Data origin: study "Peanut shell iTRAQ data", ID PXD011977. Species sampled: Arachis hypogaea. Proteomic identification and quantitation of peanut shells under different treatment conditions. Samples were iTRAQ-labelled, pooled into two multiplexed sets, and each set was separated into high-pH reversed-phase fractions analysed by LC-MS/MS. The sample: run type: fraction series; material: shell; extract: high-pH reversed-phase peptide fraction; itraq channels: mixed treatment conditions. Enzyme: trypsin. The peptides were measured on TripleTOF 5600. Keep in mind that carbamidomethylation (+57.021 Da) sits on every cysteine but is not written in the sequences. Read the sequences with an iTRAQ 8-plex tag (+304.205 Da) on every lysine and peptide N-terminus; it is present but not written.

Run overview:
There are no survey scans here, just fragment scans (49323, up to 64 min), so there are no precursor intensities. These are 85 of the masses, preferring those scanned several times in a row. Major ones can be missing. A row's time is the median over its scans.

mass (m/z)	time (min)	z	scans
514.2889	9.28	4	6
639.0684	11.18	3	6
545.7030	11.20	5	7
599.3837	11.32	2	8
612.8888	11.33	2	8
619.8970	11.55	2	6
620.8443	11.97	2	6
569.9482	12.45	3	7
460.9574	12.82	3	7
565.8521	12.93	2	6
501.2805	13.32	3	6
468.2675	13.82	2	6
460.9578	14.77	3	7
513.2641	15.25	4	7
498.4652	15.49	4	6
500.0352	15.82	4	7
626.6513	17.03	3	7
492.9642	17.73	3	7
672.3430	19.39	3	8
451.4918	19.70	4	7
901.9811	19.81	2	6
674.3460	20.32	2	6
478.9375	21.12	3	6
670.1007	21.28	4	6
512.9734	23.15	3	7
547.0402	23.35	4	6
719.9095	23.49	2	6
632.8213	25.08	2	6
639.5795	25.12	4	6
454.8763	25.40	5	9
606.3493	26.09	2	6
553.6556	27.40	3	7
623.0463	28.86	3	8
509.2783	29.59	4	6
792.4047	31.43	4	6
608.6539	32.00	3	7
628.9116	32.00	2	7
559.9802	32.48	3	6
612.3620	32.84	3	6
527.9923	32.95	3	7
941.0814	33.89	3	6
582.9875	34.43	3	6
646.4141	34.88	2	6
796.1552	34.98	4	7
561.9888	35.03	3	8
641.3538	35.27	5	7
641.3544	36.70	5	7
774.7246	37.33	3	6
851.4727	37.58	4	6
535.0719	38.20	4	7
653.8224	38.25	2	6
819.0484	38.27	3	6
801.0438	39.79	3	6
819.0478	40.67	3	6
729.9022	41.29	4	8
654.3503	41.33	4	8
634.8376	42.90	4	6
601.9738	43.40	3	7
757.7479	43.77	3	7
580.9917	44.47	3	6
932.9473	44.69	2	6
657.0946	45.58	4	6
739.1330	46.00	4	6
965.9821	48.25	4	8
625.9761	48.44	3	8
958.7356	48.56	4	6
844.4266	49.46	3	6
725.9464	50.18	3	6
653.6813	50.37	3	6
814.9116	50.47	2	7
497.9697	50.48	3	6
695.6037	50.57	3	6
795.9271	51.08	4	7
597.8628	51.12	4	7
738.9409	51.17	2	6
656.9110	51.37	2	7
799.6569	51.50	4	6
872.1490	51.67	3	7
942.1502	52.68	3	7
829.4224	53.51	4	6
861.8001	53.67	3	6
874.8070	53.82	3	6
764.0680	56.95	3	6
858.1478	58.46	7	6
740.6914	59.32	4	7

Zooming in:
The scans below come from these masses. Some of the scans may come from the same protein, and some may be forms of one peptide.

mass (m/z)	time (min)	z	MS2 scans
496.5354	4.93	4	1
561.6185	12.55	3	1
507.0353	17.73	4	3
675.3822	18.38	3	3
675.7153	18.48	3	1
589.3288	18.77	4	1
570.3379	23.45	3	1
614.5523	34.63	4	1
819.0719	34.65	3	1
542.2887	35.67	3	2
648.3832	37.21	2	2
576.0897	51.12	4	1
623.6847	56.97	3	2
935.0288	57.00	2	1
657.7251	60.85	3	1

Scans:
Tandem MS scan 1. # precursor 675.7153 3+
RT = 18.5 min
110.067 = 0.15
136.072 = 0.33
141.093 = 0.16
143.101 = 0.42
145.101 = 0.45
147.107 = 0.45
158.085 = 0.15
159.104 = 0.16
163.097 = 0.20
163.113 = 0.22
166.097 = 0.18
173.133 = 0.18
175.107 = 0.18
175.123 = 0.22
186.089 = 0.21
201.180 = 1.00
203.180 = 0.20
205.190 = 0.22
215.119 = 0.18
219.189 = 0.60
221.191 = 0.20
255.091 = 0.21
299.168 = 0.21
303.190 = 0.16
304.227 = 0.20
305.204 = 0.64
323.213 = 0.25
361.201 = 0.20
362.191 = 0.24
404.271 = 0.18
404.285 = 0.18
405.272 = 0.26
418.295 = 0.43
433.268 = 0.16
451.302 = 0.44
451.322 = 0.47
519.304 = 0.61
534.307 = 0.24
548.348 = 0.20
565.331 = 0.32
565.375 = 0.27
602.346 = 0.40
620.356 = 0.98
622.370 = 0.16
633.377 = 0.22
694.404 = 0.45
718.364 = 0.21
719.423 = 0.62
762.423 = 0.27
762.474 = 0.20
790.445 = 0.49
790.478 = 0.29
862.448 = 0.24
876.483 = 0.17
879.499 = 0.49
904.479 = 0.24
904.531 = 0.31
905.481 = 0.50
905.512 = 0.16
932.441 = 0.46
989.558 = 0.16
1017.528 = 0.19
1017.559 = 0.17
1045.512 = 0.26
Peptide matches:
1) VDTVAN[Deamidated]LQNAENK [80%]
2) VDTVANLQNAENK selected as M+1 [10%]
A deamidated peptide is hard to tell from a heavier isotope of the unmodified one.
Source protein: PWWP domain-containing protein (Ahy_B05g074535, A0A444YZ68)
Assignments, taking the likeliest candidate:
110.067 = 0.15 = ?
136.072 = 0.33 = ?
141.093 = 0.16 = ?
143.101 = 0.42 = ?
145.101 = 0.45 = ?
147.107 = 0.45 = ?
158.085 = 0.15 = ?
159.104 = 0.16 = ?
163.097 = 0.20 = ?
163.113 = 0.22 = ?
166.097 = 0.18 = ?
173.133 = 0.18 = ?
175.107 = 0.18 = ?
175.123 = 0.22 = ?
186.089 = 0.21 = ?
201.180 = 1.00 = ?
203.180 = 0.20 = ?
205.190 = 0.22 = ?
215.119 = 0.18 = ?
219.189 = 0.60 = ?
221.191 = 0.20 = ?
255.091 = 0.21 = ?
299.168 = 0.21 = ?
303.190 = 0.16 = ?
304.227 = 0.20 = ?
305.204 = 0.64 = ?
323.213 = 0.25 = ?
361.201 = 0.20 = ?
362.191 = 0.24 = ?
404.271 = 0.18 = ?
404.285 = 0.18 = b1
405.272 = 0.26 = ?
418.295 = 0.43 = ?
433.268 = 0.16 = ?
451.302 = 0.44 = ?
451.322 = 0.47 = y1
519.304 = 0.61 = b2
534.307 = 0.24 = ?
548.348 = 0.20 = ?
565.331 = 0.32 = ?
565.375 = 0.27 = ?
602.346 = 0.40 = b3-H2O
620.356 = 0.98 = b3
622.370 = 0.16 = ?
633.377 = 0.22 = ?
694.404 = 0.45 = y3
718.364 = 0.21 = ?
719.423 = 0.62 = b4
762.423 = 0.27 = ?
762.474 = 0.20 = ?
790.445 = 0.49 = ?
790.478 = 0.29 = ?
862.448 = 0.24 = y5-NH3
876.483 = 0.17 = ?
879.499 = 0.49 = y5
904.479 = 0.24 = ?
904.531 = 0.31 = ?
905.481 = 0.50 = b6
905.512 = 0.16 = ?
932.441 = 0.46 = ?
989.558 = 0.16 = ?
1017.528 = 0.19 = ?
1017.559 = 0.17 = ?
1045.512 = 0.26 = ?

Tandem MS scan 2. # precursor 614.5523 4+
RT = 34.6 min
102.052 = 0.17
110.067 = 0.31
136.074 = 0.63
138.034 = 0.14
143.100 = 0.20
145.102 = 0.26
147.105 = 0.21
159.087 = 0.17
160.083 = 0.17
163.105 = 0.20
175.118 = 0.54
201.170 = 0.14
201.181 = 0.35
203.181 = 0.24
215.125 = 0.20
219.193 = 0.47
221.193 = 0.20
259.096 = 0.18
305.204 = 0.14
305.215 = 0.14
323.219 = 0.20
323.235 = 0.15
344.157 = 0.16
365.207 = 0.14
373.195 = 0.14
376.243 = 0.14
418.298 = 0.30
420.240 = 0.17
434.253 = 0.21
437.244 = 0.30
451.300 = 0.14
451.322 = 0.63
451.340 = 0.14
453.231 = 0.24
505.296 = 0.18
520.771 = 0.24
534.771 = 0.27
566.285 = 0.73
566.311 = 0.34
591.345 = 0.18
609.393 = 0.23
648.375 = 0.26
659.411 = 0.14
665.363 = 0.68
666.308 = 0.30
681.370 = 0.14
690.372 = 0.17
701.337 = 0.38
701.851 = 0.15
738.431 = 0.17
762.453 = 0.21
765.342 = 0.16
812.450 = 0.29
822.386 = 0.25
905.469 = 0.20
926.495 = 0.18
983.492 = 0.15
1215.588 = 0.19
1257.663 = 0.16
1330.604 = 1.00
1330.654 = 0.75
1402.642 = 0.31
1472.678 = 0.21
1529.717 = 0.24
Peptide matches:
1) EREEGYFDAAGNFVEYVR [99%]
Source protein: OCRE domain-containing protein (Ahy_B10g101263, A0A444WZ41)
Assignments:
102.052 = 0.17 = ?
110.067 = 0.31 = ?
136.074 = 0.63 = imm(Y)
138.034 = 0.14 = ?
143.100 = 0.20 = ?
145.102 = 0.26 = ?
147.105 = 0.21 = ?
159.087 = 0.17 = ?
160.083 = 0.17 = ?
163.105 = 0.20 = ?
175.118 = 0.54 = y1
201.170 = 0.14 = ?
201.181 = 0.35 = ?
203.181 = 0.24 = ?
215.125 = 0.20 = ?
219.193 = 0.47 = ?
221.193 = 0.20 = ?
259.096 = 0.18 = ?
305.204 = 0.14 = ?
305.215 = 0.14 = ?
323.219 = 0.20 = ?
323.235 = 0.15 = ?
344.157 = 0.16 = ?
365.207 = 0.14 = ?
373.195 = 0.14 = ?
376.243 = 0.14 = ?
418.298 = 0.30 = ?
420.240 = 0.17 = ?
434.253 = 0.21 = b1
437.244 = 0.30 = y3
451.300 = 0.14 = ?
451.322 = 0.63 = ?
451.340 = 0.14 = ?
453.231 = 0.24 = b5²⁺
505.296 = 0.18 = ?
520.771 = 0.24 = ?
534.771 = 0.27 = b6²⁺
566.285 = 0.73 = y4
566.311 = 0.34 = ?
591.345 = 0.18 = ?
609.393 = 0.23 = ?
648.375 = 0.26 = ?
659.411 = 0.14 = ?
665.363 = 0.68 = y5
666.308 = 0.30 = ?
681.370 = 0.14 = ?
690.372 = 0.17 = ?
701.337 = 0.38 = b9²⁺
701.851 = 0.15 = ?
738.431 = 0.17 = ?
762.453 = 0.21 = ?
765.342 = 0.16 = ?
812.450 = 0.29 = ?
822.386 = 0.25 = b12²⁺
905.469 = 0.20 = b5
926.495 = 0.18 = ?
983.492 = 0.15 = y8
1215.588 = 0.19 = b7
1257.663 = 0.16 = ?
1330.604 = 1.00 = b8
1330.654 = 0.75 = ?
1402.642 = 0.31 = ?
1472.678 = 0.21 = b10
1529.717 = 0.24 = b11

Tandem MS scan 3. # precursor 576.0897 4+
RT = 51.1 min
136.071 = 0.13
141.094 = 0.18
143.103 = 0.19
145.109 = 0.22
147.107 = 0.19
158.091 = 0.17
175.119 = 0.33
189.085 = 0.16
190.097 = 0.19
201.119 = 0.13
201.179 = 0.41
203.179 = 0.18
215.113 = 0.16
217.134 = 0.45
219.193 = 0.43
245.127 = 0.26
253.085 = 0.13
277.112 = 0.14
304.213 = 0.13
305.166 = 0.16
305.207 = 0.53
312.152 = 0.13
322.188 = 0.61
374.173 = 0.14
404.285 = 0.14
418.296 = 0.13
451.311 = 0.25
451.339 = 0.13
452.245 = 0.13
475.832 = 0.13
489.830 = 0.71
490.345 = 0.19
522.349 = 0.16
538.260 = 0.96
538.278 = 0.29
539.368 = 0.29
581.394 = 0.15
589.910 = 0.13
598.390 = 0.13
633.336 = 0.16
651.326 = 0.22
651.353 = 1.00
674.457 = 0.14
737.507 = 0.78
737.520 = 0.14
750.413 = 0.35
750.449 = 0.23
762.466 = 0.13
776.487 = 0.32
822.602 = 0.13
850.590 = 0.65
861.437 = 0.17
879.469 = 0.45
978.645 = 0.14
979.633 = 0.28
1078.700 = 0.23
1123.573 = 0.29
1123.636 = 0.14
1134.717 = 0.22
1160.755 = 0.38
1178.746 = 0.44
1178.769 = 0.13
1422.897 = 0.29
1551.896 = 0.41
Peptide matches:
1) KIQVTPFEVLSEFR [99%]
Source protein: PWWP domain-containing protein (Ahy_B05g074535, A0A444YZ68)
Assignments:
136.071 = 0.13 = ?
141.094 = 0.18 = ?
143.103 = 0.19 = ?
145.109 = 0.22 = ?
147.107 = 0.19 = ?
158.091 = 0.17 = y1-NH3
175.119 = 0.33 = y1
189.085 = 0.16 = ?
190.097 = 0.19 = ?
201.119 = 0.13 = ?
201.179 = 0.41 = ?
203.179 = 0.18 = ?
215.113 = 0.16 = ?
217.134 = 0.45 = PF-CO internal
219.193 = 0.43 = ?
245.127 = 0.26 = PF internal
253.085 = 0.13 = ?
277.112 = 0.14 = ?
304.213 = 0.13 = ?
305.166 = 0.16 = y2-NH3
305.207 = 0.53 = ?
312.152 = 0.13 = ?
322.188 = 0.61 = y2
374.173 = 0.14 = PFE internal
404.285 = 0.14 = ?
418.296 = 0.13 = ?
451.311 = 0.25 = ?
451.339 = 0.13 = ?
452.245 = 0.13 = ?
475.832 = 0.13 = ?
489.830 = 0.71 = b3²⁺
490.345 = 0.19 = ?
522.349 = 0.16 = ?
538.260 = 0.96 = y4
538.278 = 0.29 = ?
539.368 = 0.29 = b4²⁺
581.394 = 0.15 = ?
589.910 = 0.13 = ?
598.390 = 0.13 = ?
633.336 = 0.16 = y5-H2O
651.326 = 0.22 = ?
651.353 = 1.00 = y5
674.457 = 0.14 = ?
737.507 = 0.78 = b1
737.520 = 0.14 = ?
750.413 = 0.35 = y6
750.449 = 0.23 = ?
762.466 = 0.13 = ?
776.487 = 0.32 = ?
822.602 = 0.13 = a2
850.590 = 0.65 = b2
861.437 = 0.17 = y7-H2O
879.469 = 0.45 = y7
978.645 = 0.14 = b3
979.633 = 0.28 = ?
1078.700 = 0.23 = ?
1123.573 = 0.29 = y9
1123.636 = 0.14 = ?
1134.717 = 0.22 = ?
1160.755 = 0.38 = b5-H2O
1178.746 = 0.44 = ?
1178.769 = 0.13 = b5
1422.897 = 0.29 = b7
1551.896 = 0.41 = ?

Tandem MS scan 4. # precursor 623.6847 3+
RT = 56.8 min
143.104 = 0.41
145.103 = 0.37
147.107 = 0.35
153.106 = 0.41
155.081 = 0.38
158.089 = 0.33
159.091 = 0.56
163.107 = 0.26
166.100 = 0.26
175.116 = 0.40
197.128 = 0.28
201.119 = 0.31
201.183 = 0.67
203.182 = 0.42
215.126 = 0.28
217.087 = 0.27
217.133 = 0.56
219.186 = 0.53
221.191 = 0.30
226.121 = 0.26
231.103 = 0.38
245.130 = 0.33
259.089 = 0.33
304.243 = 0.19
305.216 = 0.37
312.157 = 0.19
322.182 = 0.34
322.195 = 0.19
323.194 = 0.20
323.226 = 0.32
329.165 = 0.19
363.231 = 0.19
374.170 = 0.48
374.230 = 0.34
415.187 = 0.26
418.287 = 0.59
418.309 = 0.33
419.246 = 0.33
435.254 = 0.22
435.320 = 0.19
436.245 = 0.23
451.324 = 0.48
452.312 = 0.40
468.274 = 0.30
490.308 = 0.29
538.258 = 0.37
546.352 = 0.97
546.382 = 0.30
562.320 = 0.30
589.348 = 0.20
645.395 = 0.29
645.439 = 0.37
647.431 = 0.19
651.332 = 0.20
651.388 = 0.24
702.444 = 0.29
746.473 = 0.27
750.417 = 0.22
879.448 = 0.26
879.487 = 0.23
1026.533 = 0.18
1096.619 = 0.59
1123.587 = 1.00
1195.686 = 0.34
Relative to scan 3, this peptide measures about 432.30 Da lighter. The peaks in common include scan 3's y1, y2, y4, y6 and y9. Shifted by that mass: scan 3's b3 to 546.35 (b2 here), b5 to 746.47 (b4 here).
Peptide matches:
1) IQVTPFEVLSEFR [99%]
Source protein: PWWP domain-containing protein (Ahy_B05g074535, A0A444YZ68)
Assignments:
143.104 = 0.41 = ?
145.103 = 0.37 = ?
147.107 = 0.35 = ?
153.106 = 0.41 = ?
155.081 = 0.38 = ?
158.089 = 0.33 = ?
159.091 = 0.56 = ?
163.107 = 0.26 = ?
166.100 = 0.26 = ?
175.116 = 0.40 = y1
197.128 = 0.28 = ?
201.119 = 0.31 = ?
201.183 = 0.67 = ?
203.182 = 0.42 = ?
215.126 = 0.28 = ?
217.087 = 0.27 = ?
217.133 = 0.56 = ?
219.186 = 0.53 = ?
221.191 = 0.30 = ?
226.121 = 0.26 = y3²⁺
231.103 = 0.38 = ?
245.130 = 0.33 = ?
259.089 = 0.33 = ?
304.243 = 0.19 = ?
305.216 = 0.37 = ?
312.157 = 0.19 = ?
322.182 = 0.34 = y2
322.195 = 0.19 = ?
323.194 = 0.20 = ?
323.226 = 0.32 = ?
329.165 = 0.19 = ?
363.231 = 0.19 = ?
374.170 = 0.48 = ?
374.230 = 0.34 = ?
415.187 = 0.26 = ?
418.287 = 0.59 = ?
418.309 = 0.33 = ?
419.246 = 0.33 = ?
435.254 = 0.22 = ?
435.320 = 0.19 = ?
436.245 = 0.23 = ?
451.324 = 0.48 = ?
452.312 = 0.40 = ?
468.274 = 0.30 = ?
490.308 = 0.29 = ?
538.258 = 0.37 = y4
546.352 = 0.97 = b2
546.382 = 0.30 = ?
562.320 = 0.30 = ?
589.348 = 0.20 = ?
645.395 = 0.29 = ?
645.439 = 0.37 = ?
647.431 = 0.19 = ?
651.332 = 0.20 = ?
651.388 = 0.24 = ?
702.444 = 0.29 = ?
746.473 = 0.27 = b4
750.417 = 0.22 = y6
879.448 = 0.26 = y7
879.487 = 0.23 = ?
1026.533 = 0.18 = y8
1096.619 = 0.59 = ?
1123.587 = 1.00 = y9
1195.686 = 0.34 = ?

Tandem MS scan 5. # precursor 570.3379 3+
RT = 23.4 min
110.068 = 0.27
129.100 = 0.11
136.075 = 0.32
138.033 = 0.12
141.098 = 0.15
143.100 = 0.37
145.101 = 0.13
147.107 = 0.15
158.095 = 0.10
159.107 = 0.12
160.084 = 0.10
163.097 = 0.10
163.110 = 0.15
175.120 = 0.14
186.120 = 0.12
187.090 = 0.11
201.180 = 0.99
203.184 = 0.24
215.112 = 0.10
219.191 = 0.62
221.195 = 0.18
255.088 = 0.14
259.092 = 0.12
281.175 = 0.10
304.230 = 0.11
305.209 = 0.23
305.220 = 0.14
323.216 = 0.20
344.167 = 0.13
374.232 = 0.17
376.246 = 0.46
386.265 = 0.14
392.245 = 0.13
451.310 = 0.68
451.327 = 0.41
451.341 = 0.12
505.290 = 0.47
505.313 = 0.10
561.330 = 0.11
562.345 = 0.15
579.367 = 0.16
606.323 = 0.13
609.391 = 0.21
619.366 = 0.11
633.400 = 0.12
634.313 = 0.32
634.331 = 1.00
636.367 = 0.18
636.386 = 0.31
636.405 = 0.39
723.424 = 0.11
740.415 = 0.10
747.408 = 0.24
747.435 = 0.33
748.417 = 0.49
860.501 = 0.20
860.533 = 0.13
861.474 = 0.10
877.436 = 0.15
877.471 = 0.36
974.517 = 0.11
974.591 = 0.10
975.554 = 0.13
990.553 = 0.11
Peptide matches:
1) AEELINVGQK [99%]
Source protein: Eukaryotic translation initiation factor 3 subunit A (Ahy_B06g081995, A0A444YMJ1)
Assignments:
110.068 = 0.27 = ?
129.100 = 0.11 = ?
136.075 = 0.32 = ?
138.033 = 0.12 = ?
141.098 = 0.15 = ?
143.100 = 0.37 = ?
145.101 = 0.13 = ?
147.107 = 0.15 = ?
158.095 = 0.10 = ?
159.107 = 0.12 = ?
160.084 = 0.10 = ?
163.097 = 0.10 = ?
163.110 = 0.15 = ?
175.120 = 0.14 = ?
186.120 = 0.12 = ?
187.090 = 0.11 = ?
201.180 = 0.99 = ?
203.184 = 0.24 = ?
215.112 = 0.10 = ?
219.191 = 0.62 = ?
221.195 = 0.18 = ?
255.088 = 0.14 = ?
259.092 = 0.12 = ?
281.175 = 0.10 = ?
304.230 = 0.11 = ?
305.209 = 0.23 = cleaved tag
305.220 = 0.14 = ?
323.216 = 0.20 = ?
344.167 = 0.13 = ?
374.232 = 0.17 = ?
376.246 = 0.46 = b1
386.265 = 0.14 = ?
392.245 = 0.13 = ?
451.310 = 0.68 = y1
451.327 = 0.41 = ?
451.341 = 0.12 = ?
505.290 = 0.47 = b2
505.313 = 0.10 = ?
561.330 = 0.11 = ?
562.345 = 0.15 = y2-NH3
579.367 = 0.16 = y2
606.323 = 0.13 = a3
609.391 = 0.21 = ?
619.366 = 0.11 = y3-NH3
633.400 = 0.12 = ?
634.313 = 0.32 = ?
634.331 = 1.00 = b3
636.367 = 0.18 = ?
636.386 = 0.31 = ?
636.405 = 0.39 = y3
723.424 = 0.11 = ?
740.415 = 0.10 = ?
747.408 = 0.24 = b4
747.435 = 0.33 = ?
748.417 = 0.49 = ?
860.501 = 0.20 = b5
860.533 = 0.13 = ?
861.474 = 0.10 = ?
877.436 = 0.15 = ?
877.471 = 0.36 = ?
974.517 = 0.11 = ?
974.591 = 0.10 = ?
975.554 = 0.13 = ?
990.553 = 0.11 = ?

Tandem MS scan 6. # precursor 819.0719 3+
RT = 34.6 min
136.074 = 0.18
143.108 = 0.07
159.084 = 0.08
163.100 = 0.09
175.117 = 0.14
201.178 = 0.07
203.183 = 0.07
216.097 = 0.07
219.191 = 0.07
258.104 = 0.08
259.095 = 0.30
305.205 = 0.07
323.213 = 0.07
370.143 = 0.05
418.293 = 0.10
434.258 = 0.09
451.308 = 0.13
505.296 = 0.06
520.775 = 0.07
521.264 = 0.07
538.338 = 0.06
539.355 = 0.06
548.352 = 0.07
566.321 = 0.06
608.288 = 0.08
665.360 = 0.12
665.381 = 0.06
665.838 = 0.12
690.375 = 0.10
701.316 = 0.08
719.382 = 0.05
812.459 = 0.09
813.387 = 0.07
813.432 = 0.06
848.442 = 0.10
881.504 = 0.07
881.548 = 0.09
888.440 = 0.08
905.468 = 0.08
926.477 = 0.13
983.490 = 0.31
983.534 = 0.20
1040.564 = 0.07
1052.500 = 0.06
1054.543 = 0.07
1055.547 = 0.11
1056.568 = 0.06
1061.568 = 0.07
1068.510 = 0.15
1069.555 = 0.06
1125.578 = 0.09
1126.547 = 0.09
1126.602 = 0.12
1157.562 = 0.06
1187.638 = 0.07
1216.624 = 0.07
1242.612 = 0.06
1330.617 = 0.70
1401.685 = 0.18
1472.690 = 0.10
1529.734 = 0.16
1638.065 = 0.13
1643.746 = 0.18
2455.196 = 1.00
The same neutral mass as scan 2, in a different charge state and at about the same time. The peaks in common include that scan's b1, b5, b8, b10, b11, y1, y5 and y8.
Peptide matches:
1) EREEGYFDAAGNFVEYVR [99%]
Source protein: OCRE domain-containing protein (Ahy_B10g101263, A0A444WZ41)
Assignments:
136.074 = 0.18 = imm(Y)
143.108 = 0.07 = ?
159.084 = 0.08 = ?
163.100 = 0.09 = ?
175.117 = 0.14 = y1
201.178 = 0.07 = ?
203.183 = 0.07 = ?
216.097 = 0.07 = ?
219.191 = 0.07 = ?
258.104 = 0.08 = ?
259.095 = 0.30 = ?
305.205 = 0.07 = ?
323.213 = 0.07 = ?
370.143 = 0.05 = ?
418.293 = 0.10 = ?
434.258 = 0.09 = b1
451.308 = 0.13 = ?
505.296 = 0.06 = ?
520.775 = 0.07 = ?
521.264 = 0.07 = ?
538.338 = 0.06 = ?
539.355 = 0.06 = ?
548.352 = 0.07 = ?
566.321 = 0.06 = ?
608.288 = 0.08 = ?
665.360 = 0.12 = y5
665.381 = 0.06 = ?
665.838 = 0.12 = ?
690.375 = 0.10 = ?
701.316 = 0.08 = ?
719.382 = 0.05 = ?
812.459 = 0.09 = ?
813.387 = 0.07 = precursor-NH3³⁺
813.432 = 0.06 = ?
848.442 = 0.10 = b4
881.504 = 0.07 = ?
881.548 = 0.09 = ?
888.440 = 0.08 = b5-NH3
905.468 = 0.08 = b5
926.477 = 0.13 = y7
983.490 = 0.31 = y8
983.534 = 0.20 = ?
1040.564 = 0.07 = ?
1052.500 = 0.06 = ?
1054.543 = 0.07 = y9
1055.547 = 0.11 = ?
1056.568 = 0.06 = ?
1061.568 = 0.07 = ?
1068.510 = 0.15 = b6
1069.555 = 0.06 = ?
1125.578 = 0.09 = y10
1126.547 = 0.09 = ?
1126.602 = 0.12 = ?
1157.562 = 0.06 = ?
1187.638 = 0.07 = ?
1216.624 = 0.07 = ?
1242.612 = 0.06 = ?
1330.617 = 0.70 = b8
1401.685 = 0.18 = b9
1472.690 = 0.10 = b10
1529.734 = 0.16 = b11
1638.065 = 0.13 = ?
1643.746 = 0.18 = b12
2455.196 = 1.00 = precursor

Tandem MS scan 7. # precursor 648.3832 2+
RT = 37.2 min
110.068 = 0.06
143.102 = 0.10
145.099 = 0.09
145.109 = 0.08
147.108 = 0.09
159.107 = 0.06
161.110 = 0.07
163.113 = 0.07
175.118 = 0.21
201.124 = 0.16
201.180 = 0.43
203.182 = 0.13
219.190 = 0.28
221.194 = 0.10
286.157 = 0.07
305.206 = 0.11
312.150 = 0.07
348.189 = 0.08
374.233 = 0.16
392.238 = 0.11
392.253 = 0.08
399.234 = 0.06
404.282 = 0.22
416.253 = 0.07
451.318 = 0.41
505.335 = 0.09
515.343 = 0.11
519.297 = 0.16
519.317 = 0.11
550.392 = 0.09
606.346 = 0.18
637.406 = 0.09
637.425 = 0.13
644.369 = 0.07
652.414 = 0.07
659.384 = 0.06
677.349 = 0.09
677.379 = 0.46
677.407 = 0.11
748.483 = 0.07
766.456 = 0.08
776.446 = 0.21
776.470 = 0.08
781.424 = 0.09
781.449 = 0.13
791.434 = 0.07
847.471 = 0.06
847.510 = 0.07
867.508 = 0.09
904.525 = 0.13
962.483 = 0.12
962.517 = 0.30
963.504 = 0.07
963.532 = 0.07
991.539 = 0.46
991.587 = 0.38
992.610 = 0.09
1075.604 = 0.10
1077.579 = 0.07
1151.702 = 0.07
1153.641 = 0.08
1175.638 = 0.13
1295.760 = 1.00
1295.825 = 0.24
Peptide matches:
1) SLFEVLQR [90%]
Source protein: AP-2 complex subunit alpha (Ahy_A08g039418, A0A445BW90)
Assignments:
110.068 = 0.06 = ?
143.102 = 0.10 = ?
145.099 = 0.09 = ?
145.109 = 0.08 = ?
147.108 = 0.09 = ?
159.107 = 0.06 = ?
161.110 = 0.07 = ?
163.113 = 0.07 = ?
175.118 = 0.21 = y1
201.124 = 0.16 = ?
201.180 = 0.43 = ?
203.182 = 0.13 = ?
219.190 = 0.28 = ?
221.194 = 0.10 = ?
286.157 = 0.07 = ?
305.206 = 0.11 = ?
312.150 = 0.07 = ?
348.189 = 0.08 = ?
374.233 = 0.16 = ?
392.238 = 0.11 = b1
392.253 = 0.08 = ?
399.234 = 0.06 = y3-NH3
404.282 = 0.22 = ?
416.253 = 0.07 = y3
451.318 = 0.41 = ?
505.335 = 0.09 = b2
515.343 = 0.11 = ?
519.297 = 0.16 = ?
519.317 = 0.11 = ?
550.392 = 0.09 = ?
606.346 = 0.18 = ?
637.406 = 0.09 = ?
637.425 = 0.13 = ?
644.369 = 0.07 = y5
652.414 = 0.07 = ?
659.384 = 0.06 = ?
677.349 = 0.09 = ?
677.379 = 0.46 = ?
677.407 = 0.11 = ?
748.483 = 0.07 = ?
766.456 = 0.08 = ?
776.446 = 0.21 = ?
776.470 = 0.08 = ?
781.424 = 0.09 = ?
781.449 = 0.13 = b4
791.434 = 0.07 = y6
847.471 = 0.06 = ?
847.510 = 0.07 = ?
867.508 = 0.09 = ?
904.525 = 0.13 = y7
962.483 = 0.12 = ?
962.517 = 0.30 = ?
963.504 = 0.07 = ?
963.532 = 0.07 = ?
991.539 = 0.46 = ?
991.587 = 0.38 = ?
992.610 = 0.09 = ?
1075.604 = 0.10 = ?
1077.579 = 0.07 = ?
1151.702 = 0.07 = ?
1153.641 = 0.08 = ?
1175.638 = 0.13 = ?
1295.760 = 1.00 = precursor
1295.825 = 0.24 = ?

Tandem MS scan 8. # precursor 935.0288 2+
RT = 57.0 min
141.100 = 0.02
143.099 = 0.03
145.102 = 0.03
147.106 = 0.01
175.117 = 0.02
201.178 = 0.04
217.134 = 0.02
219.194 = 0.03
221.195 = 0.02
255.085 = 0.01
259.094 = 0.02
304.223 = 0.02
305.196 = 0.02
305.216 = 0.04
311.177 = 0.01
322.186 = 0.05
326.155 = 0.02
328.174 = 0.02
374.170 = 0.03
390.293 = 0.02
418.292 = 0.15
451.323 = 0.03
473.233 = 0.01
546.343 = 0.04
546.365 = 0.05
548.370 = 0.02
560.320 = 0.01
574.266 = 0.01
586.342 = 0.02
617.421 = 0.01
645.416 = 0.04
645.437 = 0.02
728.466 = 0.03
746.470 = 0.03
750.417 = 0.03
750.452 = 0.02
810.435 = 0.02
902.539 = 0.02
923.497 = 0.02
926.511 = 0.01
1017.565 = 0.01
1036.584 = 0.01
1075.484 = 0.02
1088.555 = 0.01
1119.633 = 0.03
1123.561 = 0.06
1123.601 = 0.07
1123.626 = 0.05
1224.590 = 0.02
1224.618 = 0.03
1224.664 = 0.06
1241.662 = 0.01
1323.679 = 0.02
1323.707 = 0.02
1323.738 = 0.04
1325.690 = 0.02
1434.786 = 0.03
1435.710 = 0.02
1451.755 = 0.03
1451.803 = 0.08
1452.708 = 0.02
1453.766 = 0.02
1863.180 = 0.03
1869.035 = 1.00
The same neutral mass as scan 4, in a different charge state and at about the same time. Recurring here: scan 4's b2, b4, y1, y2, y6 and y9.
Peptide matches:
1) IQVTPFEVLSEFR [99%]
Source protein: PWWP domain-containing protein (Ahy_B05g074535, A0A444YZ68)
Assignments:
141.100 = 0.02 = ?
143.099 = 0.03 = ?
145.102 = 0.03 = ?
147.106 = 0.01 = ?
175.117 = 0.02 = y1
201.178 = 0.04 = ?
217.134 = 0.02 = ?
219.194 = 0.03 = ?
221.195 = 0.02 = ?
255.085 = 0.01 = ?
259.094 = 0.02 = ?
304.223 = 0.02 = ?
305.196 = 0.02 = ?
305.216 = 0.04 = ?
311.177 = 0.01 = ?
322.186 = 0.05 = y2
326.155 = 0.02 = ?
328.174 = 0.02 = ?
374.170 = 0.03 = PFE internal
390.293 = 0.02 = ?
418.292 = 0.15 = b1
451.323 = 0.03 = ?
473.233 = 0.01 = ?
546.343 = 0.04 = ?
546.365 = 0.05 = b2
548.370 = 0.02 = ?
560.320 = 0.01 = ?
574.266 = 0.01 = ?
586.342 = 0.02 = ?
617.421 = 0.01 = a3
645.416 = 0.04 = b3
645.437 = 0.02 = ?
728.466 = 0.03 = b4-H2O
746.470 = 0.03 = b4
750.417 = 0.03 = y6
750.452 = 0.02 = ?
810.435 = 0.02 = ?
902.539 = 0.02 = ?
923.497 = 0.02 = ?
926.511 = 0.01 = precursor-NH3²⁺
1017.565 = 0.01 = ?
1036.584 = 0.01 = ?
1075.484 = 0.02 = ?
1088.555 = 0.01 = ?
1119.633 = 0.03 = b7
1123.561 = 0.06 = y9
1123.601 = 0.07 = ?
1123.626 = 0.05 = ?
1224.590 = 0.02 = ?
1224.618 = 0.03 = y10
1224.664 = 0.06 = ?
1241.662 = 0.01 = ?
1323.679 = 0.02 = ?
1323.707 = 0.02 = y11
1323.738 = 0.04 = ?
1325.690 = 0.02 = ?
1434.786 = 0.03 = ?
1435.710 = 0.02 = ?
1451.755 = 0.03 = y12
1451.803 = 0.08 = ?
1452.708 = 0.02 = ?
1453.766 = 0.02 = ?
1863.180 = 0.03 = ?
1869.035 = 1.00 = precursor

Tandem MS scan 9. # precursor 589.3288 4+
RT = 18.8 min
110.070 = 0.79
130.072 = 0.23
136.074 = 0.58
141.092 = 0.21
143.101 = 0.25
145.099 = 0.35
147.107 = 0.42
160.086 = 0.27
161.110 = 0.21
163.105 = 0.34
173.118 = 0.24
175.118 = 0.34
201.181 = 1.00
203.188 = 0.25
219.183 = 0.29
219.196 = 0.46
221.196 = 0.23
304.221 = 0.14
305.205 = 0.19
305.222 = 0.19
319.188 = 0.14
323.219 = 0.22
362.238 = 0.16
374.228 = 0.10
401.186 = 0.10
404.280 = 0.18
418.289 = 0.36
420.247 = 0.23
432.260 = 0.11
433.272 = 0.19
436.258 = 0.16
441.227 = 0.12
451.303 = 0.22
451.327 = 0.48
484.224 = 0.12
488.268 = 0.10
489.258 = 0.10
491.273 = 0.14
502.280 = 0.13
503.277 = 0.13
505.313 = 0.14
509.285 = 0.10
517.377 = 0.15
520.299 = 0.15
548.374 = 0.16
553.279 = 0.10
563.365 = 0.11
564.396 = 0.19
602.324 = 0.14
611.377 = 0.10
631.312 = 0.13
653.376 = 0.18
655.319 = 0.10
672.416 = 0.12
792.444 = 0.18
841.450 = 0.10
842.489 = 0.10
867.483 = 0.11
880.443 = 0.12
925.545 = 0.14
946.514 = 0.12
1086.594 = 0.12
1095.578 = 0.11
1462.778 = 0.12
Peptide matches: unknown

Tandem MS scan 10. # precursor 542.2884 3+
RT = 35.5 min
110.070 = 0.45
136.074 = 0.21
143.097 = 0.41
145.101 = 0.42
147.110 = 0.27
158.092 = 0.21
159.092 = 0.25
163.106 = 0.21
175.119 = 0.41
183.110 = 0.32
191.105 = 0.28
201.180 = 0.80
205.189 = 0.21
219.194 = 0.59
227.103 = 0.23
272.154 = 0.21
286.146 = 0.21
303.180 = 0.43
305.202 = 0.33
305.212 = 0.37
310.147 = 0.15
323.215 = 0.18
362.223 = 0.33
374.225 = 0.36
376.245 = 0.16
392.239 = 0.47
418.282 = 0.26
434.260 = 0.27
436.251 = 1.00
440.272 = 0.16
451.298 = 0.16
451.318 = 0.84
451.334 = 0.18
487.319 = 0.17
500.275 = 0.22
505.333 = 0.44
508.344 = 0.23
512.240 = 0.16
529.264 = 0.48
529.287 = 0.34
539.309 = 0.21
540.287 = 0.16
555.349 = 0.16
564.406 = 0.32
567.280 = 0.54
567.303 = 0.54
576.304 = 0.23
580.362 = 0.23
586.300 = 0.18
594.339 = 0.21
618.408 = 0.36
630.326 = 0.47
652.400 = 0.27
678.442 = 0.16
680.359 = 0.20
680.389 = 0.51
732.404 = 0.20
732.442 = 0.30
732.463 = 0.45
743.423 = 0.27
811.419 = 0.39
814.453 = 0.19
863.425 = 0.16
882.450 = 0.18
Peptide matches:
1) MMIMAITPEQR [99%]
Source protein: pyruvate, phosphate dikinase (Ahy_B01g055796, A0A445AX59)
Assignments:
110.070 = 0.45 = ?
136.074 = 0.21 = ?
143.097 = 0.41 = ?
145.101 = 0.42 = ?
147.110 = 0.27 = ?
158.092 = 0.21 = y1-NH3
159.092 = 0.25 = ?
163.106 = 0.21 = ?
175.119 = 0.41 = y1
183.110 = 0.32 = ?
191.105 = 0.28 = ?
201.180 = 0.80 = ?
205.189 = 0.21 = ?
219.194 = 0.59 = ?
227.103 = 0.23 = ?
272.154 = 0.21 = ?
286.146 = 0.21 = y2-NH3
303.180 = 0.43 = y2
305.202 = 0.33 = ?
305.212 = 0.37 = cleaved tag
310.147 = 0.15 = ?
323.215 = 0.18 = ?
362.223 = 0.33 = ?
374.225 = 0.36 = ?
376.245 = 0.16 = ?
392.239 = 0.47 = ?
418.282 = 0.26 = ?
434.260 = 0.27 = ?
436.251 = 1.00 = b1
440.272 = 0.16 = ?
451.298 = 0.16 = ?
451.318 = 0.84 = ?
451.334 = 0.18 = ?
487.319 = 0.17 = ?
500.275 = 0.22 = ?
505.333 = 0.44 = ?
508.344 = 0.23 = ?
512.240 = 0.16 = y4-NH3
529.264 = 0.48 = y4
529.287 = 0.34 = ?
539.309 = 0.21 = a2
540.287 = 0.16 = ?
555.349 = 0.16 = ?
564.406 = 0.32 = ?
567.280 = 0.54 = ?
567.303 = 0.54 = b2
576.304 = 0.23 = ?
580.362 = 0.23 = ?
586.300 = 0.18 = y10-H2O²⁺
594.339 = 0.21 = ?
618.408 = 0.36 = ?
630.326 = 0.47 = y5
652.400 = 0.27 = ?
678.442 = 0.16 = ?
680.359 = 0.20 = ?
680.389 = 0.51 = b3
732.404 = 0.20 = ?
732.442 = 0.30 = ?
732.463 = 0.45 = ?
743.423 = 0.27 = ?
811.419 = 0.39 = b4
814.453 = 0.19 = y7
863.425 = 0.16 = ?
882.450 = 0.18 = b5

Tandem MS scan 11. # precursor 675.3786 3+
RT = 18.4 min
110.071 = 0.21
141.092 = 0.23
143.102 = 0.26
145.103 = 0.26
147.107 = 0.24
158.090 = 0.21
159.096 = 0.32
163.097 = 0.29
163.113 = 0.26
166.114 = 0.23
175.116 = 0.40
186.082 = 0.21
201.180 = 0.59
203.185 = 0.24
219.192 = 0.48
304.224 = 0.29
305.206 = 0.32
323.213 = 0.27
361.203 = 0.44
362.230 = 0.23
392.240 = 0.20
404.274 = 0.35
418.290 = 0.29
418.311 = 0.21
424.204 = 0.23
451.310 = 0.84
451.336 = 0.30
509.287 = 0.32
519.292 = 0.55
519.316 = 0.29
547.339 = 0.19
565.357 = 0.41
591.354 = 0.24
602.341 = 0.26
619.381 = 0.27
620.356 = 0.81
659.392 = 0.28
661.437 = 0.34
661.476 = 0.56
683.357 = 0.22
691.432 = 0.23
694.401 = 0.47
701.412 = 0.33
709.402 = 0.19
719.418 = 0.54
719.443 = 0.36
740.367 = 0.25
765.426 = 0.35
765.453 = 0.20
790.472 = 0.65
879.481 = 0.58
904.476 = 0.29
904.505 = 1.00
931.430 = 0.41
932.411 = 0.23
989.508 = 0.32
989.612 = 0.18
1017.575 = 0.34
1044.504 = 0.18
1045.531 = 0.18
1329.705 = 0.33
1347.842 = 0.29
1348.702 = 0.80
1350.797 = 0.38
Peptide matches:
1) VDTVANLQNAENK [99%]
Source protein: PWWP domain-containing protein (Ahy_B05g074535, A0A444YZ68)
Assignments:
110.071 = 0.21 = ?
141.092 = 0.23 = ?
143.102 = 0.26 = ?
145.103 = 0.26 = ?
147.107 = 0.24 = ?
158.090 = 0.21 = ?
159.096 = 0.32 = ?
163.097 = 0.29 = ?
163.113 = 0.26 = ?
166.114 = 0.23 = ?
175.116 = 0.40 = ?
186.082 = 0.21 = ?
201.180 = 0.59 = ?
203.185 = 0.24 = ?
219.192 = 0.48 = ?
304.224 = 0.29 = ?
305.206 = 0.32 = ?
323.213 = 0.27 = ?
361.203 = 0.44 = ?
362.230 = 0.23 = ?
392.240 = 0.20 = ?
404.274 = 0.35 = b1
418.290 = 0.29 = ?
418.311 = 0.21 = ?
424.204 = 0.23 = ?
451.310 = 0.84 = y1
451.336 = 0.30 = ?
509.287 = 0.32 = ?
519.292 = 0.55 = ?
519.316 = 0.29 = b2
547.339 = 0.19 = ?
565.357 = 0.41 = y2
591.354 = 0.24 = ?
602.341 = 0.26 = b3-H2O
619.381 = 0.27 = ?
620.356 = 0.81 = b3
659.392 = 0.28 = ?
661.437 = 0.34 = ?
661.476 = 0.56 = ?
683.357 = 0.22 = ?
691.432 = 0.23 = ?
694.401 = 0.47 = y3
701.412 = 0.33 = b4-H2O
709.402 = 0.19 = ?
719.418 = 0.54 = b4
719.443 = 0.36 = ?
740.367 = 0.25 = ?
765.426 = 0.35 = ?
765.453 = 0.20 = y4
790.472 = 0.65 = b5
879.481 = 0.58 = y5
904.476 = 0.29 = ?
904.505 = 1.00 = b6
931.430 = 0.41 = ?
932.411 = 0.23 = ?
989.508 = 0.32 = ?
989.612 = 0.18 = ?
1017.575 = 0.34 = b7
1044.504 = 0.18 = ?
1045.531 = 0.18 = ?
1329.705 = 0.33 = ?
1347.842 = 0.29 = ?
1348.702 = 0.80 = ?
1350.797 = 0.38 = ?

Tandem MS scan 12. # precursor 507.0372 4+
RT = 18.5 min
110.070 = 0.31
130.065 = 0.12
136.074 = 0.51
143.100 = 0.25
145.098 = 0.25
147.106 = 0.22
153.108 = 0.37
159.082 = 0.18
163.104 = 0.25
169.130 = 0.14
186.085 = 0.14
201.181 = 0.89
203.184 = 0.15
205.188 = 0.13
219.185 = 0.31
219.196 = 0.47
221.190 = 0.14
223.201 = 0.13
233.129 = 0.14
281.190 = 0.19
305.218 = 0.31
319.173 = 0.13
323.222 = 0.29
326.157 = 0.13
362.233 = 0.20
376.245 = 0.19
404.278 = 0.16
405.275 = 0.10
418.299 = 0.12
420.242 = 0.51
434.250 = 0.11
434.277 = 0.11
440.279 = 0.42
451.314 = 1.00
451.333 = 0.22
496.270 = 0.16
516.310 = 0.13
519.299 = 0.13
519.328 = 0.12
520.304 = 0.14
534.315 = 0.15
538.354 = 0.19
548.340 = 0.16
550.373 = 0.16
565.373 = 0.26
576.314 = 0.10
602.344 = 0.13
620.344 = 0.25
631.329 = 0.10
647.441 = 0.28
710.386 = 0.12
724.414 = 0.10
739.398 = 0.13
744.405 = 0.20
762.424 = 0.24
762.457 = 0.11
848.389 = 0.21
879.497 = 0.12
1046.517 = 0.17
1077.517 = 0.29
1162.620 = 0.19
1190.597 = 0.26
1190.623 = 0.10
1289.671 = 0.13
Peptide matches:
1) VDTVANLQNAENK selected as M+1 [25%]
Source protein: PWWP domain-containing protein (Ahy_B05g074535, A0A444YZ68), if the peptide is right
Assignments:
110.070 = 0.31 = ?
130.065 = 0.12 = ?
136.074 = 0.51 = ?
143.100 = 0.25 = ?
145.098 = 0.25 = ?
147.106 = 0.22 = ?
153.108 = 0.37 = ?
159.082 = 0.18 = ?
163.104 = 0.25 = ?
169.130 = 0.14 = ?
186.085 = 0.14 = ?
201.181 = 0.89 = ?
203.184 = 0.15 = ?
205.188 = 0.13 = ?
219.185 = 0.31 = ?
219.196 = 0.47 = ?
221.190 = 0.14 = ?
223.201 = 0.13 = ?
233.129 = 0.14 = ?
281.190 = 0.19 = ?
305.218 = 0.31 = ?
319.173 = 0.13 = ?
323.222 = 0.29 = ?
326.157 = 0.13 = ?
362.233 = 0.20 = ?
376.245 = 0.19 = ?
404.278 = 0.16 = b1
405.275 = 0.10 = ?
418.299 = 0.12 = ?
420.242 = 0.51 = ?
434.250 = 0.11 = ?
434.277 = 0.11 = ?
440.279 = 0.42 = ?
451.314 = 1.00 = y1
451.333 = 0.22 = ?
496.270 = 0.16 = ?
516.310 = 0.13 = ?
519.299 = 0.13 = b2
519.328 = 0.12 = ?
520.304 = 0.14 = b2+i
534.315 = 0.15 = ?
538.354 = 0.19 = ?
548.340 = 0.16 = y2-NH3
550.373 = 0.16 = ?
565.373 = 0.26 = ?
576.314 = 0.10 = ?
602.344 = 0.13 = b3-H2O
620.344 = 0.25 = b3
631.329 = 0.10 = ?
647.441 = 0.28 = ?
710.386 = 0.12 = ?
724.414 = 0.10 = ?
739.398 = 0.13 = ?
744.405 = 0.20 = y11-H2O²⁺
762.424 = 0.24 = ?
762.457 = 0.11 = ?
848.389 = 0.21 = ?
879.497 = 0.12 = y5
1046.517 = 0.17 = ?
1077.517 = 0.29 = ?
1162.620 = 0.19 = ?
1190.597 = 0.26 = ?
1190.623 = 0.10 = ?
1289.671 = 0.13 = ?

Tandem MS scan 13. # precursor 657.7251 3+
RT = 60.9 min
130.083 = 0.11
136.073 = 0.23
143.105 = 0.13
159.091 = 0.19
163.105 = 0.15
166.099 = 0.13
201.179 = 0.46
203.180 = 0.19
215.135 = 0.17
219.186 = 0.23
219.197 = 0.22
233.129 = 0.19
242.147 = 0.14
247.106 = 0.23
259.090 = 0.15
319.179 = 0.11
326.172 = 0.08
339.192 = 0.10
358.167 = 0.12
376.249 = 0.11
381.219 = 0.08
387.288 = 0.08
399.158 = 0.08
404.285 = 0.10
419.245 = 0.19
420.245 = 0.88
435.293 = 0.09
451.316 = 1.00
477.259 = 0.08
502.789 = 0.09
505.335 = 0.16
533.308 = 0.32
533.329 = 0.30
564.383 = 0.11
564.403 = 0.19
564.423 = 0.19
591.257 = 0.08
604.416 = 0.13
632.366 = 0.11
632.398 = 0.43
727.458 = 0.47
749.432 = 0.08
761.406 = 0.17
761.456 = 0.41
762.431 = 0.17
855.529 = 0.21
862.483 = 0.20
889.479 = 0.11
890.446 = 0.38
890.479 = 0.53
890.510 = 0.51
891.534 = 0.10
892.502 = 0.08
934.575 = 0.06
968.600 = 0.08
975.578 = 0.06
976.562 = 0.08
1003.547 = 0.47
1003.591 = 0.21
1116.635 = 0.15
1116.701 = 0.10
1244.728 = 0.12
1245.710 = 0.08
Peptide matches:
1) DIVEELLQYLK [99%]
Source protein: AP-2 complex subunit alpha (Ahy_A08g039418, A0A445BW90)
Assignments:
130.083 = 0.11 = ?
136.073 = 0.23 = ?
143.105 = 0.13 = ?
159.091 = 0.19 = ?
163.105 = 0.15 = ?
166.099 = 0.13 = ?
201.179 = 0.46 = ?
203.180 = 0.19 = ?
215.135 = 0.17 = ?
219.186 = 0.23 = ?
219.197 = 0.22 = ?
233.129 = 0.19 = ?
242.147 = 0.14 = ?
247.106 = 0.23 = ?
259.090 = 0.15 = ?
319.179 = 0.11 = ?
326.172 = 0.08 = ?
339.192 = 0.10 = ?
358.167 = 0.12 = ?
376.249 = 0.11 = ?
381.219 = 0.08 = ?
387.288 = 0.08 = ?
399.158 = 0.08 = ?
404.285 = 0.10 = ?
419.245 = 0.19 = ?
420.245 = 0.88 = b1
435.293 = 0.09 = ?
451.316 = 1.00 = y1
477.259 = 0.08 = ?
502.789 = 0.09 = ?
505.335 = 0.16 = a2
533.308 = 0.32 = ?
533.329 = 0.30 = b2
564.383 = 0.11 = ?
564.403 = 0.19 = y2
564.423 = 0.19 = ?
591.257 = 0.08 = ?
604.416 = 0.13 = ?
632.366 = 0.11 = ?
632.398 = 0.43 = b3
727.458 = 0.47 = y3
749.432 = 0.08 = ?
761.406 = 0.17 = ?
761.456 = 0.41 = ?
762.431 = 0.17 = ?
855.529 = 0.21 = y4
862.483 = 0.20 = a5
889.479 = 0.11 = ?
890.446 = 0.38 = ?
890.479 = 0.53 = b5
890.510 = 0.51 = ?
891.534 = 0.10 = ?
892.502 = 0.08 = ?
934.575 = 0.06 = ?
968.600 = 0.08 = y5
975.578 = 0.06 = ?
976.562 = 0.08 = ?
1003.547 = 0.47 = b6
1003.591 = 0.21 = ?
1116.635 = 0.15 = b7
1116.701 = 0.10 = ?
1244.728 = 0.12 = b8
1245.710 = 0.08 = ?

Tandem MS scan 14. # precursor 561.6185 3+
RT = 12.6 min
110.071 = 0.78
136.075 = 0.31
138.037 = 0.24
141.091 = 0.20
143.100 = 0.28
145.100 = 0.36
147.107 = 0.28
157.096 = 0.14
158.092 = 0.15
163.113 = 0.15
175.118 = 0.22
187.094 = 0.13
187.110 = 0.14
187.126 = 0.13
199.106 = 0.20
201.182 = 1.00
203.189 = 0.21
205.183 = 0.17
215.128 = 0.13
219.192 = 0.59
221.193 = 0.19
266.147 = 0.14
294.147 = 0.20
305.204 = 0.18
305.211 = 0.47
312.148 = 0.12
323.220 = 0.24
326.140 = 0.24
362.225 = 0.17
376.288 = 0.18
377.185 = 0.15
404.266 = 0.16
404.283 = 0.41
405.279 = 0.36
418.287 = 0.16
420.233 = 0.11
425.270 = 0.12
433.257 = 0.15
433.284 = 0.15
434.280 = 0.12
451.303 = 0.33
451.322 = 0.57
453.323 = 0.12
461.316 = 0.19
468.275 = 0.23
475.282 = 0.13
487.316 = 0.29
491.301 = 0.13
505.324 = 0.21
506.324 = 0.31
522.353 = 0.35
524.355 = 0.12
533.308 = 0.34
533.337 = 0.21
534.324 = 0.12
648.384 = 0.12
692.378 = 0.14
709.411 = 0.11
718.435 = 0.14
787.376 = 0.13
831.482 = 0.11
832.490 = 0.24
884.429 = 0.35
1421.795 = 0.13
Peptide matches: unknown

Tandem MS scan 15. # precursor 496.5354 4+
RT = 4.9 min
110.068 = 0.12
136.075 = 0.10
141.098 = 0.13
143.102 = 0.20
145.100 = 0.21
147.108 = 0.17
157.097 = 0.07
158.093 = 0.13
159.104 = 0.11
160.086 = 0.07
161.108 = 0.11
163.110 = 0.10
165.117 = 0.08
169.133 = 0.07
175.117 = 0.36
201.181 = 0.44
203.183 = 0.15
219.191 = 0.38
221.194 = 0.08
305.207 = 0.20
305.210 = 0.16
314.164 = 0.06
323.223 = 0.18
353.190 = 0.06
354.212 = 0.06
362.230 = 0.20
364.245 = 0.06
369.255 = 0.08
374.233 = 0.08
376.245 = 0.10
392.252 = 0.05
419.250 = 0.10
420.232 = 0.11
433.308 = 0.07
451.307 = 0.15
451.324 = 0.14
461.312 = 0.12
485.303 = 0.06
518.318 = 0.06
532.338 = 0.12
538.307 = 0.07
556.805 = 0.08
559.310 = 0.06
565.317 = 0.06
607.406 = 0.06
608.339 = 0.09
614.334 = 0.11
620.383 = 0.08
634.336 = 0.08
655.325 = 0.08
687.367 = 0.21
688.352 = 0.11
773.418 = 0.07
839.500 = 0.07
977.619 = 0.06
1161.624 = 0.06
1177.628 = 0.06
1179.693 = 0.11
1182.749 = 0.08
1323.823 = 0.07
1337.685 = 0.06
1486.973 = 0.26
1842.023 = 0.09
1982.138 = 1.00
Peptide matches:
1) DREVAMSSKPVR [99%]
Source protein: PWWP domain-containing protein (Ahy_B05g074535, A0A444YZ68)
Assignments:
110.068 = 0.12 = ?
136.075 = 0.10 = ?
141.098 = 0.13 = ?
143.102 = 0.20 = ?
145.100 = 0.21 = ?
147.108 = 0.17 = ?
157.097 = 0.07 = ?
158.093 = 0.13 = y1-NH3
159.104 = 0.11 = ?
160.086 = 0.07 = ?
161.108 = 0.11 = ?
163.110 = 0.10 = ?
165.117 = 0.08 = ?
169.133 = 0.07 = ?
175.117 = 0.36 = y1
201.181 = 0.44 = ?
203.183 = 0.15 = ?
219.191 = 0.38 = ?
221.194 = 0.08 = ?
305.207 = 0.20 = ?
305.210 = 0.16 = cleaved tag
314.164 = 0.06 = ?
323.223 = 0.18 = ?
353.190 = 0.06 = b3²⁺
354.212 = 0.06 = y3-NH3
362.230 = 0.20 = ?
364.245 = 0.06 = ?
369.255 = 0.08 = ?
374.233 = 0.08 = ?
376.245 = 0.10 = ?
392.252 = 0.05 = a1
419.250 = 0.10 = ?
420.232 = 0.11 = b1
433.308 = 0.07 = ?
451.307 = 0.15 = ?
451.324 = 0.14 = ?
461.312 = 0.12 = ?
485.303 = 0.06 = ?
518.318 = 0.06 = ?
532.338 = 0.12 = ?
538.307 = 0.07 = b9³⁺
556.805 = 0.08 = ?
559.310 = 0.06 = b2-NH3
565.317 = 0.06 = ?
607.406 = 0.06 = ?
608.339 = 0.09 = ?
614.334 = 0.11 = ?
620.383 = 0.08 = ?
634.336 = 0.08 = ?
655.325 = 0.08 = ?
687.367 = 0.21 = b3-H2O
688.352 = 0.11 = b3-NH3
773.418 = 0.07 = ?
839.500 = 0.07 = ?
977.619 = 0.06 = y6
1161.624 = 0.06 = ?
1177.628 = 0.06 = ?
1179.693 = 0.11 = y8
1182.749 = 0.08 = ?
1323.823 = 0.07 = ?
1337.685 = 0.06 = ?
1486.973 = 0.26 = ?
1842.023 = 0.09 = ?
1982.138 = 1.00 = ?

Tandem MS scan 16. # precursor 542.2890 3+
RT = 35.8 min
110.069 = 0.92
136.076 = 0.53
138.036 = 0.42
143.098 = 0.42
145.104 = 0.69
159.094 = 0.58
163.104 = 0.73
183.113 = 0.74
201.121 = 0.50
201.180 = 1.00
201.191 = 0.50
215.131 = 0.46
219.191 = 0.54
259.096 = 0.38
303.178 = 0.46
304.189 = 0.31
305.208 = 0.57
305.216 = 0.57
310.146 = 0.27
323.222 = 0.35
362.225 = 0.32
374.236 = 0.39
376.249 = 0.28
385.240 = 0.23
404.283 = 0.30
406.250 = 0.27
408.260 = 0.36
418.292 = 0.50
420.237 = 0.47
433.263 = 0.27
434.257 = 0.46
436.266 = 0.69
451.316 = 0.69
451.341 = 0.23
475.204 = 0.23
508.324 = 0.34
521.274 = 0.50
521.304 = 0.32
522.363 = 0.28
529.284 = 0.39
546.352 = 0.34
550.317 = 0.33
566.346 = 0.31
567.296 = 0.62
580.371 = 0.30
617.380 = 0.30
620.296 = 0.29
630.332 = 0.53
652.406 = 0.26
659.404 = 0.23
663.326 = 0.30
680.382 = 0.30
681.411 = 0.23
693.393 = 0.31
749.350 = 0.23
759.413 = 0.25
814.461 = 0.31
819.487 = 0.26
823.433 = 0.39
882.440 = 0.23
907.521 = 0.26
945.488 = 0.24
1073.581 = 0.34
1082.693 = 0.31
The same precursor as scan 10 and at about the same time. Recurring here: that scan's b2, b3 and y2.
Peptide matches:
1) MMIMAITPEQR [90%]
Source protein: pyruvate, phosphate dikinase (Ahy_B01g055796, A0A445AX59)
Assignments:
110.069 = 0.92 = ?
136.076 = 0.53 = ?
138.036 = 0.42 = ?
143.098 = 0.42 = ?
145.104 = 0.69 = ?
159.094 = 0.58 = ?
163.104 = 0.73 = ?
183.113 = 0.74 = ?
201.121 = 0.50 = ?
201.180 = 1.00 = ?
201.191 = 0.50 = ?
215.131 = 0.46 = ?
219.191 = 0.54 = ?
259.096 = 0.38 = ?
303.178 = 0.46 = y2
304.189 = 0.31 = ?
305.208 = 0.57 = ?
305.216 = 0.57 = cleaved tag
310.146 = 0.27 = ?
323.222 = 0.35 = ?
362.225 = 0.32 = ?
374.236 = 0.39 = ?
376.249 = 0.28 = ?
385.240 = 0.23 = ?
404.283 = 0.30 = ?
406.250 = 0.27 = ?
408.260 = 0.36 = a1
418.292 = 0.50 = ?
420.237 = 0.47 = ?
433.263 = 0.27 = ?
434.257 = 0.46 = ?
436.266 = 0.69 = ?
451.316 = 0.69 = ?
451.341 = 0.23 = ?
475.204 = 0.23 = ?
508.324 = 0.34 = ?
521.274 = 0.50 = y9-NH3²⁺
521.304 = 0.32 = ?
522.363 = 0.28 = ?
529.284 = 0.39 = ?
546.352 = 0.34 = ?
550.317 = 0.33 = ?
566.346 = 0.31 = ?
567.296 = 0.62 = b2
580.371 = 0.30 = ?
617.380 = 0.30 = ?
620.296 = 0.29 = ?
630.332 = 0.53 = ?
652.406 = 0.26 = ?
659.404 = 0.23 = ?
663.326 = 0.30 = ?
680.382 = 0.30 = b3
681.411 = 0.23 = ?
693.393 = 0.31 = ?
749.350 = 0.23 = ?
759.413 = 0.25 = ?
814.461 = 0.31 = ?
819.487 = 0.26 = ?
823.433 = 0.39 = ?
882.440 = 0.23 = ?
907.521 = 0.26 = ?
945.488 = 0.24 = y8
1073.581 = 0.34 = ?
1082.693 = 0.31 = ?

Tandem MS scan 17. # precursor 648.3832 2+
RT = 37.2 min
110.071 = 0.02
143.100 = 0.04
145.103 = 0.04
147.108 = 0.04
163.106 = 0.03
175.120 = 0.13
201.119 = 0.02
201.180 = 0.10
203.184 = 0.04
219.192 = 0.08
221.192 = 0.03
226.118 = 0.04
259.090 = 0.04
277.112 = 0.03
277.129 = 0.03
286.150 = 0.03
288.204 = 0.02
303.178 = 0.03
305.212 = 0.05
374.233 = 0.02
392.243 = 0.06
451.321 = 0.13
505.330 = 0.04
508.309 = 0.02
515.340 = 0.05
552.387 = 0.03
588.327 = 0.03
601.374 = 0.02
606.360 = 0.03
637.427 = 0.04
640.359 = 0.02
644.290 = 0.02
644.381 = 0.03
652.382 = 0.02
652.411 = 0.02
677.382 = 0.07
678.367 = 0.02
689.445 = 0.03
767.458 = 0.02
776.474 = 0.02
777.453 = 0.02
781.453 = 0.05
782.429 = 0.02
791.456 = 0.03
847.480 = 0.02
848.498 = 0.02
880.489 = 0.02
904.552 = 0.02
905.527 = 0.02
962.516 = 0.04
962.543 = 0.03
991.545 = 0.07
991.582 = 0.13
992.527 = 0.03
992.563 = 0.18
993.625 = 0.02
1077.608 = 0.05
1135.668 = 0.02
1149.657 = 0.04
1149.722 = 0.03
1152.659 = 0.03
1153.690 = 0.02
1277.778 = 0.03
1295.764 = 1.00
Same precursor as scan 7 and at about the same time. Shared peaks include that scan's b1, b2, b4, y1 and y5.
Peptide matches:
1) SLFEVLQR [90%]
Source protein: AP-2 complex subunit alpha (Ahy_A08g039418, A0A445BW90)
Assignments:
110.071 = 0.02 = ?
143.100 = 0.04 = ?
145.103 = 0.04 = ?
147.108 = 0.04 = ?
163.106 = 0.03 = ?
175.120 = 0.13 = y1
201.119 = 0.02 = ?
201.180 = 0.10 = ?
203.184 = 0.04 = ?
219.192 = 0.08 = ?
221.192 = 0.03 = ?
226.118 = 0.04 = ?
259.090 = 0.04 = ?
277.112 = 0.03 = ?
277.129 = 0.03 = ?
286.150 = 0.03 = y2-NH3
288.204 = 0.02 = ?
303.178 = 0.03 = y2
305.212 = 0.05 = ?
374.233 = 0.02 = ?
392.243 = 0.06 = b1
451.321 = 0.13 = ?
505.330 = 0.04 = b2
508.309 = 0.02 = ?
515.340 = 0.05 = y4
552.387 = 0.03 = ?
588.327 = 0.03 = ?
601.374 = 0.02 = ?
606.360 = 0.03 = ?
637.427 = 0.04 = ?
640.359 = 0.02 = ?
644.290 = 0.02 = ?
644.381 = 0.03 = y5
652.382 = 0.02 = ?
652.411 = 0.02 = b3
677.382 = 0.07 = ?
678.367 = 0.02 = ?
689.445 = 0.03 = ?
767.458 = 0.02 = ?
776.474 = 0.02 = ?
777.453 = 0.02 = ?
781.453 = 0.05 = b4
782.429 = 0.02 = ?
791.456 = 0.03 = y6
847.480 = 0.02 = ?
848.498 = 0.02 = ?
880.489 = 0.02 = ?
904.552 = 0.02 = y7
905.527 = 0.02 = ?
962.516 = 0.04 = ?
962.543 = 0.03 = ?
991.545 = 0.07 = ?
991.582 = 0.13 = ?
992.527 = 0.03 = ?
992.563 = 0.18 = ?
993.625 = 0.02 = ?
1077.608 = 0.05 = ?
1135.668 = 0.02 = ?
1149.657 = 0.04 = ?
1149.722 = 0.03 = ?
1152.659 = 0.03 = ?
1153.690 = 0.02 = ?
1277.778 = 0.03 = ?
1295.764 = 1.00 = ?

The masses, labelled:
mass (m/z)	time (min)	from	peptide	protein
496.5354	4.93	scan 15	DREVAMSSKPVR	PWWP domain-containing protein (A0A444YZ68)
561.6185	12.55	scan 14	unassigned	-
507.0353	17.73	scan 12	VDTVANLQNAENK selected as M+1 (only a guess)	PWWP domain-containing protein (A0A444YZ68), if the peptide is right
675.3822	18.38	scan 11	VDTVANLQNAENK	PWWP domain-containing protein (A0A444YZ68)
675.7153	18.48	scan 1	VDTVAN[Deamidated]LQNAENK (uncertain)	PWWP domain-containing protein (A0A444YZ68)
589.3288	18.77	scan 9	unassigned	-
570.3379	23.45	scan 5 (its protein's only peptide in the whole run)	AEELINVGQK	Eukaryotic translation initiation factor 3 subunit A (A0A444YMJ1) (rests on one peptide)
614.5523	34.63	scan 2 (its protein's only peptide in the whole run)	EREEGYFDAAGNFVEYVR	OCRE domain-containing protein (A0A444WZ41) (rests on one peptide)
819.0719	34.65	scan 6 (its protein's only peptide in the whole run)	EREEGYFDAAGNFVEYVR	OCRE domain-containing protein (A0A444WZ41) (rests on one peptide)
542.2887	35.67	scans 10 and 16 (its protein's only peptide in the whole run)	MMIMAITPEQR	pyruvate, phosphate dikinase (A0A445AX59) (rests on one peptide)
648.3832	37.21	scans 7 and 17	SLFEVLQR	AP-2 complex subunit alpha (A0A445BW90)
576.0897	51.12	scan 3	KIQVTPFEVLSEFR	PWWP domain-containing protein (A0A444YZ68)
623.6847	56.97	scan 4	IQVTPFEVLSEFR	PWWP domain-containing protein (A0A444YZ68)
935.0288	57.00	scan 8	IQVTPFEVLSEFR	PWWP domain-containing protein (A0A444YZ68)
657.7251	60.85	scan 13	DIVEELLQYLK	AP-2 complex subunit alpha (A0A445BW90)

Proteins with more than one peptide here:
- Scans 1, 3, 4, 8, 11 and 15: 4 peptides of PWWP domain-containing protein (Ahy_B05g074535, A0A444YZ68). These scans cover residues 475-486, 493-505 and 633-646 of its 889 residues. Scan 12 may belong here too.
- Scans 7, 13 and 17: 2 peptides of AP-2 complex subunit alpha (Ahy_A08g039418, A0A445BW90). These scans cover residues 274-281 and 395-405 of its 1023 residues.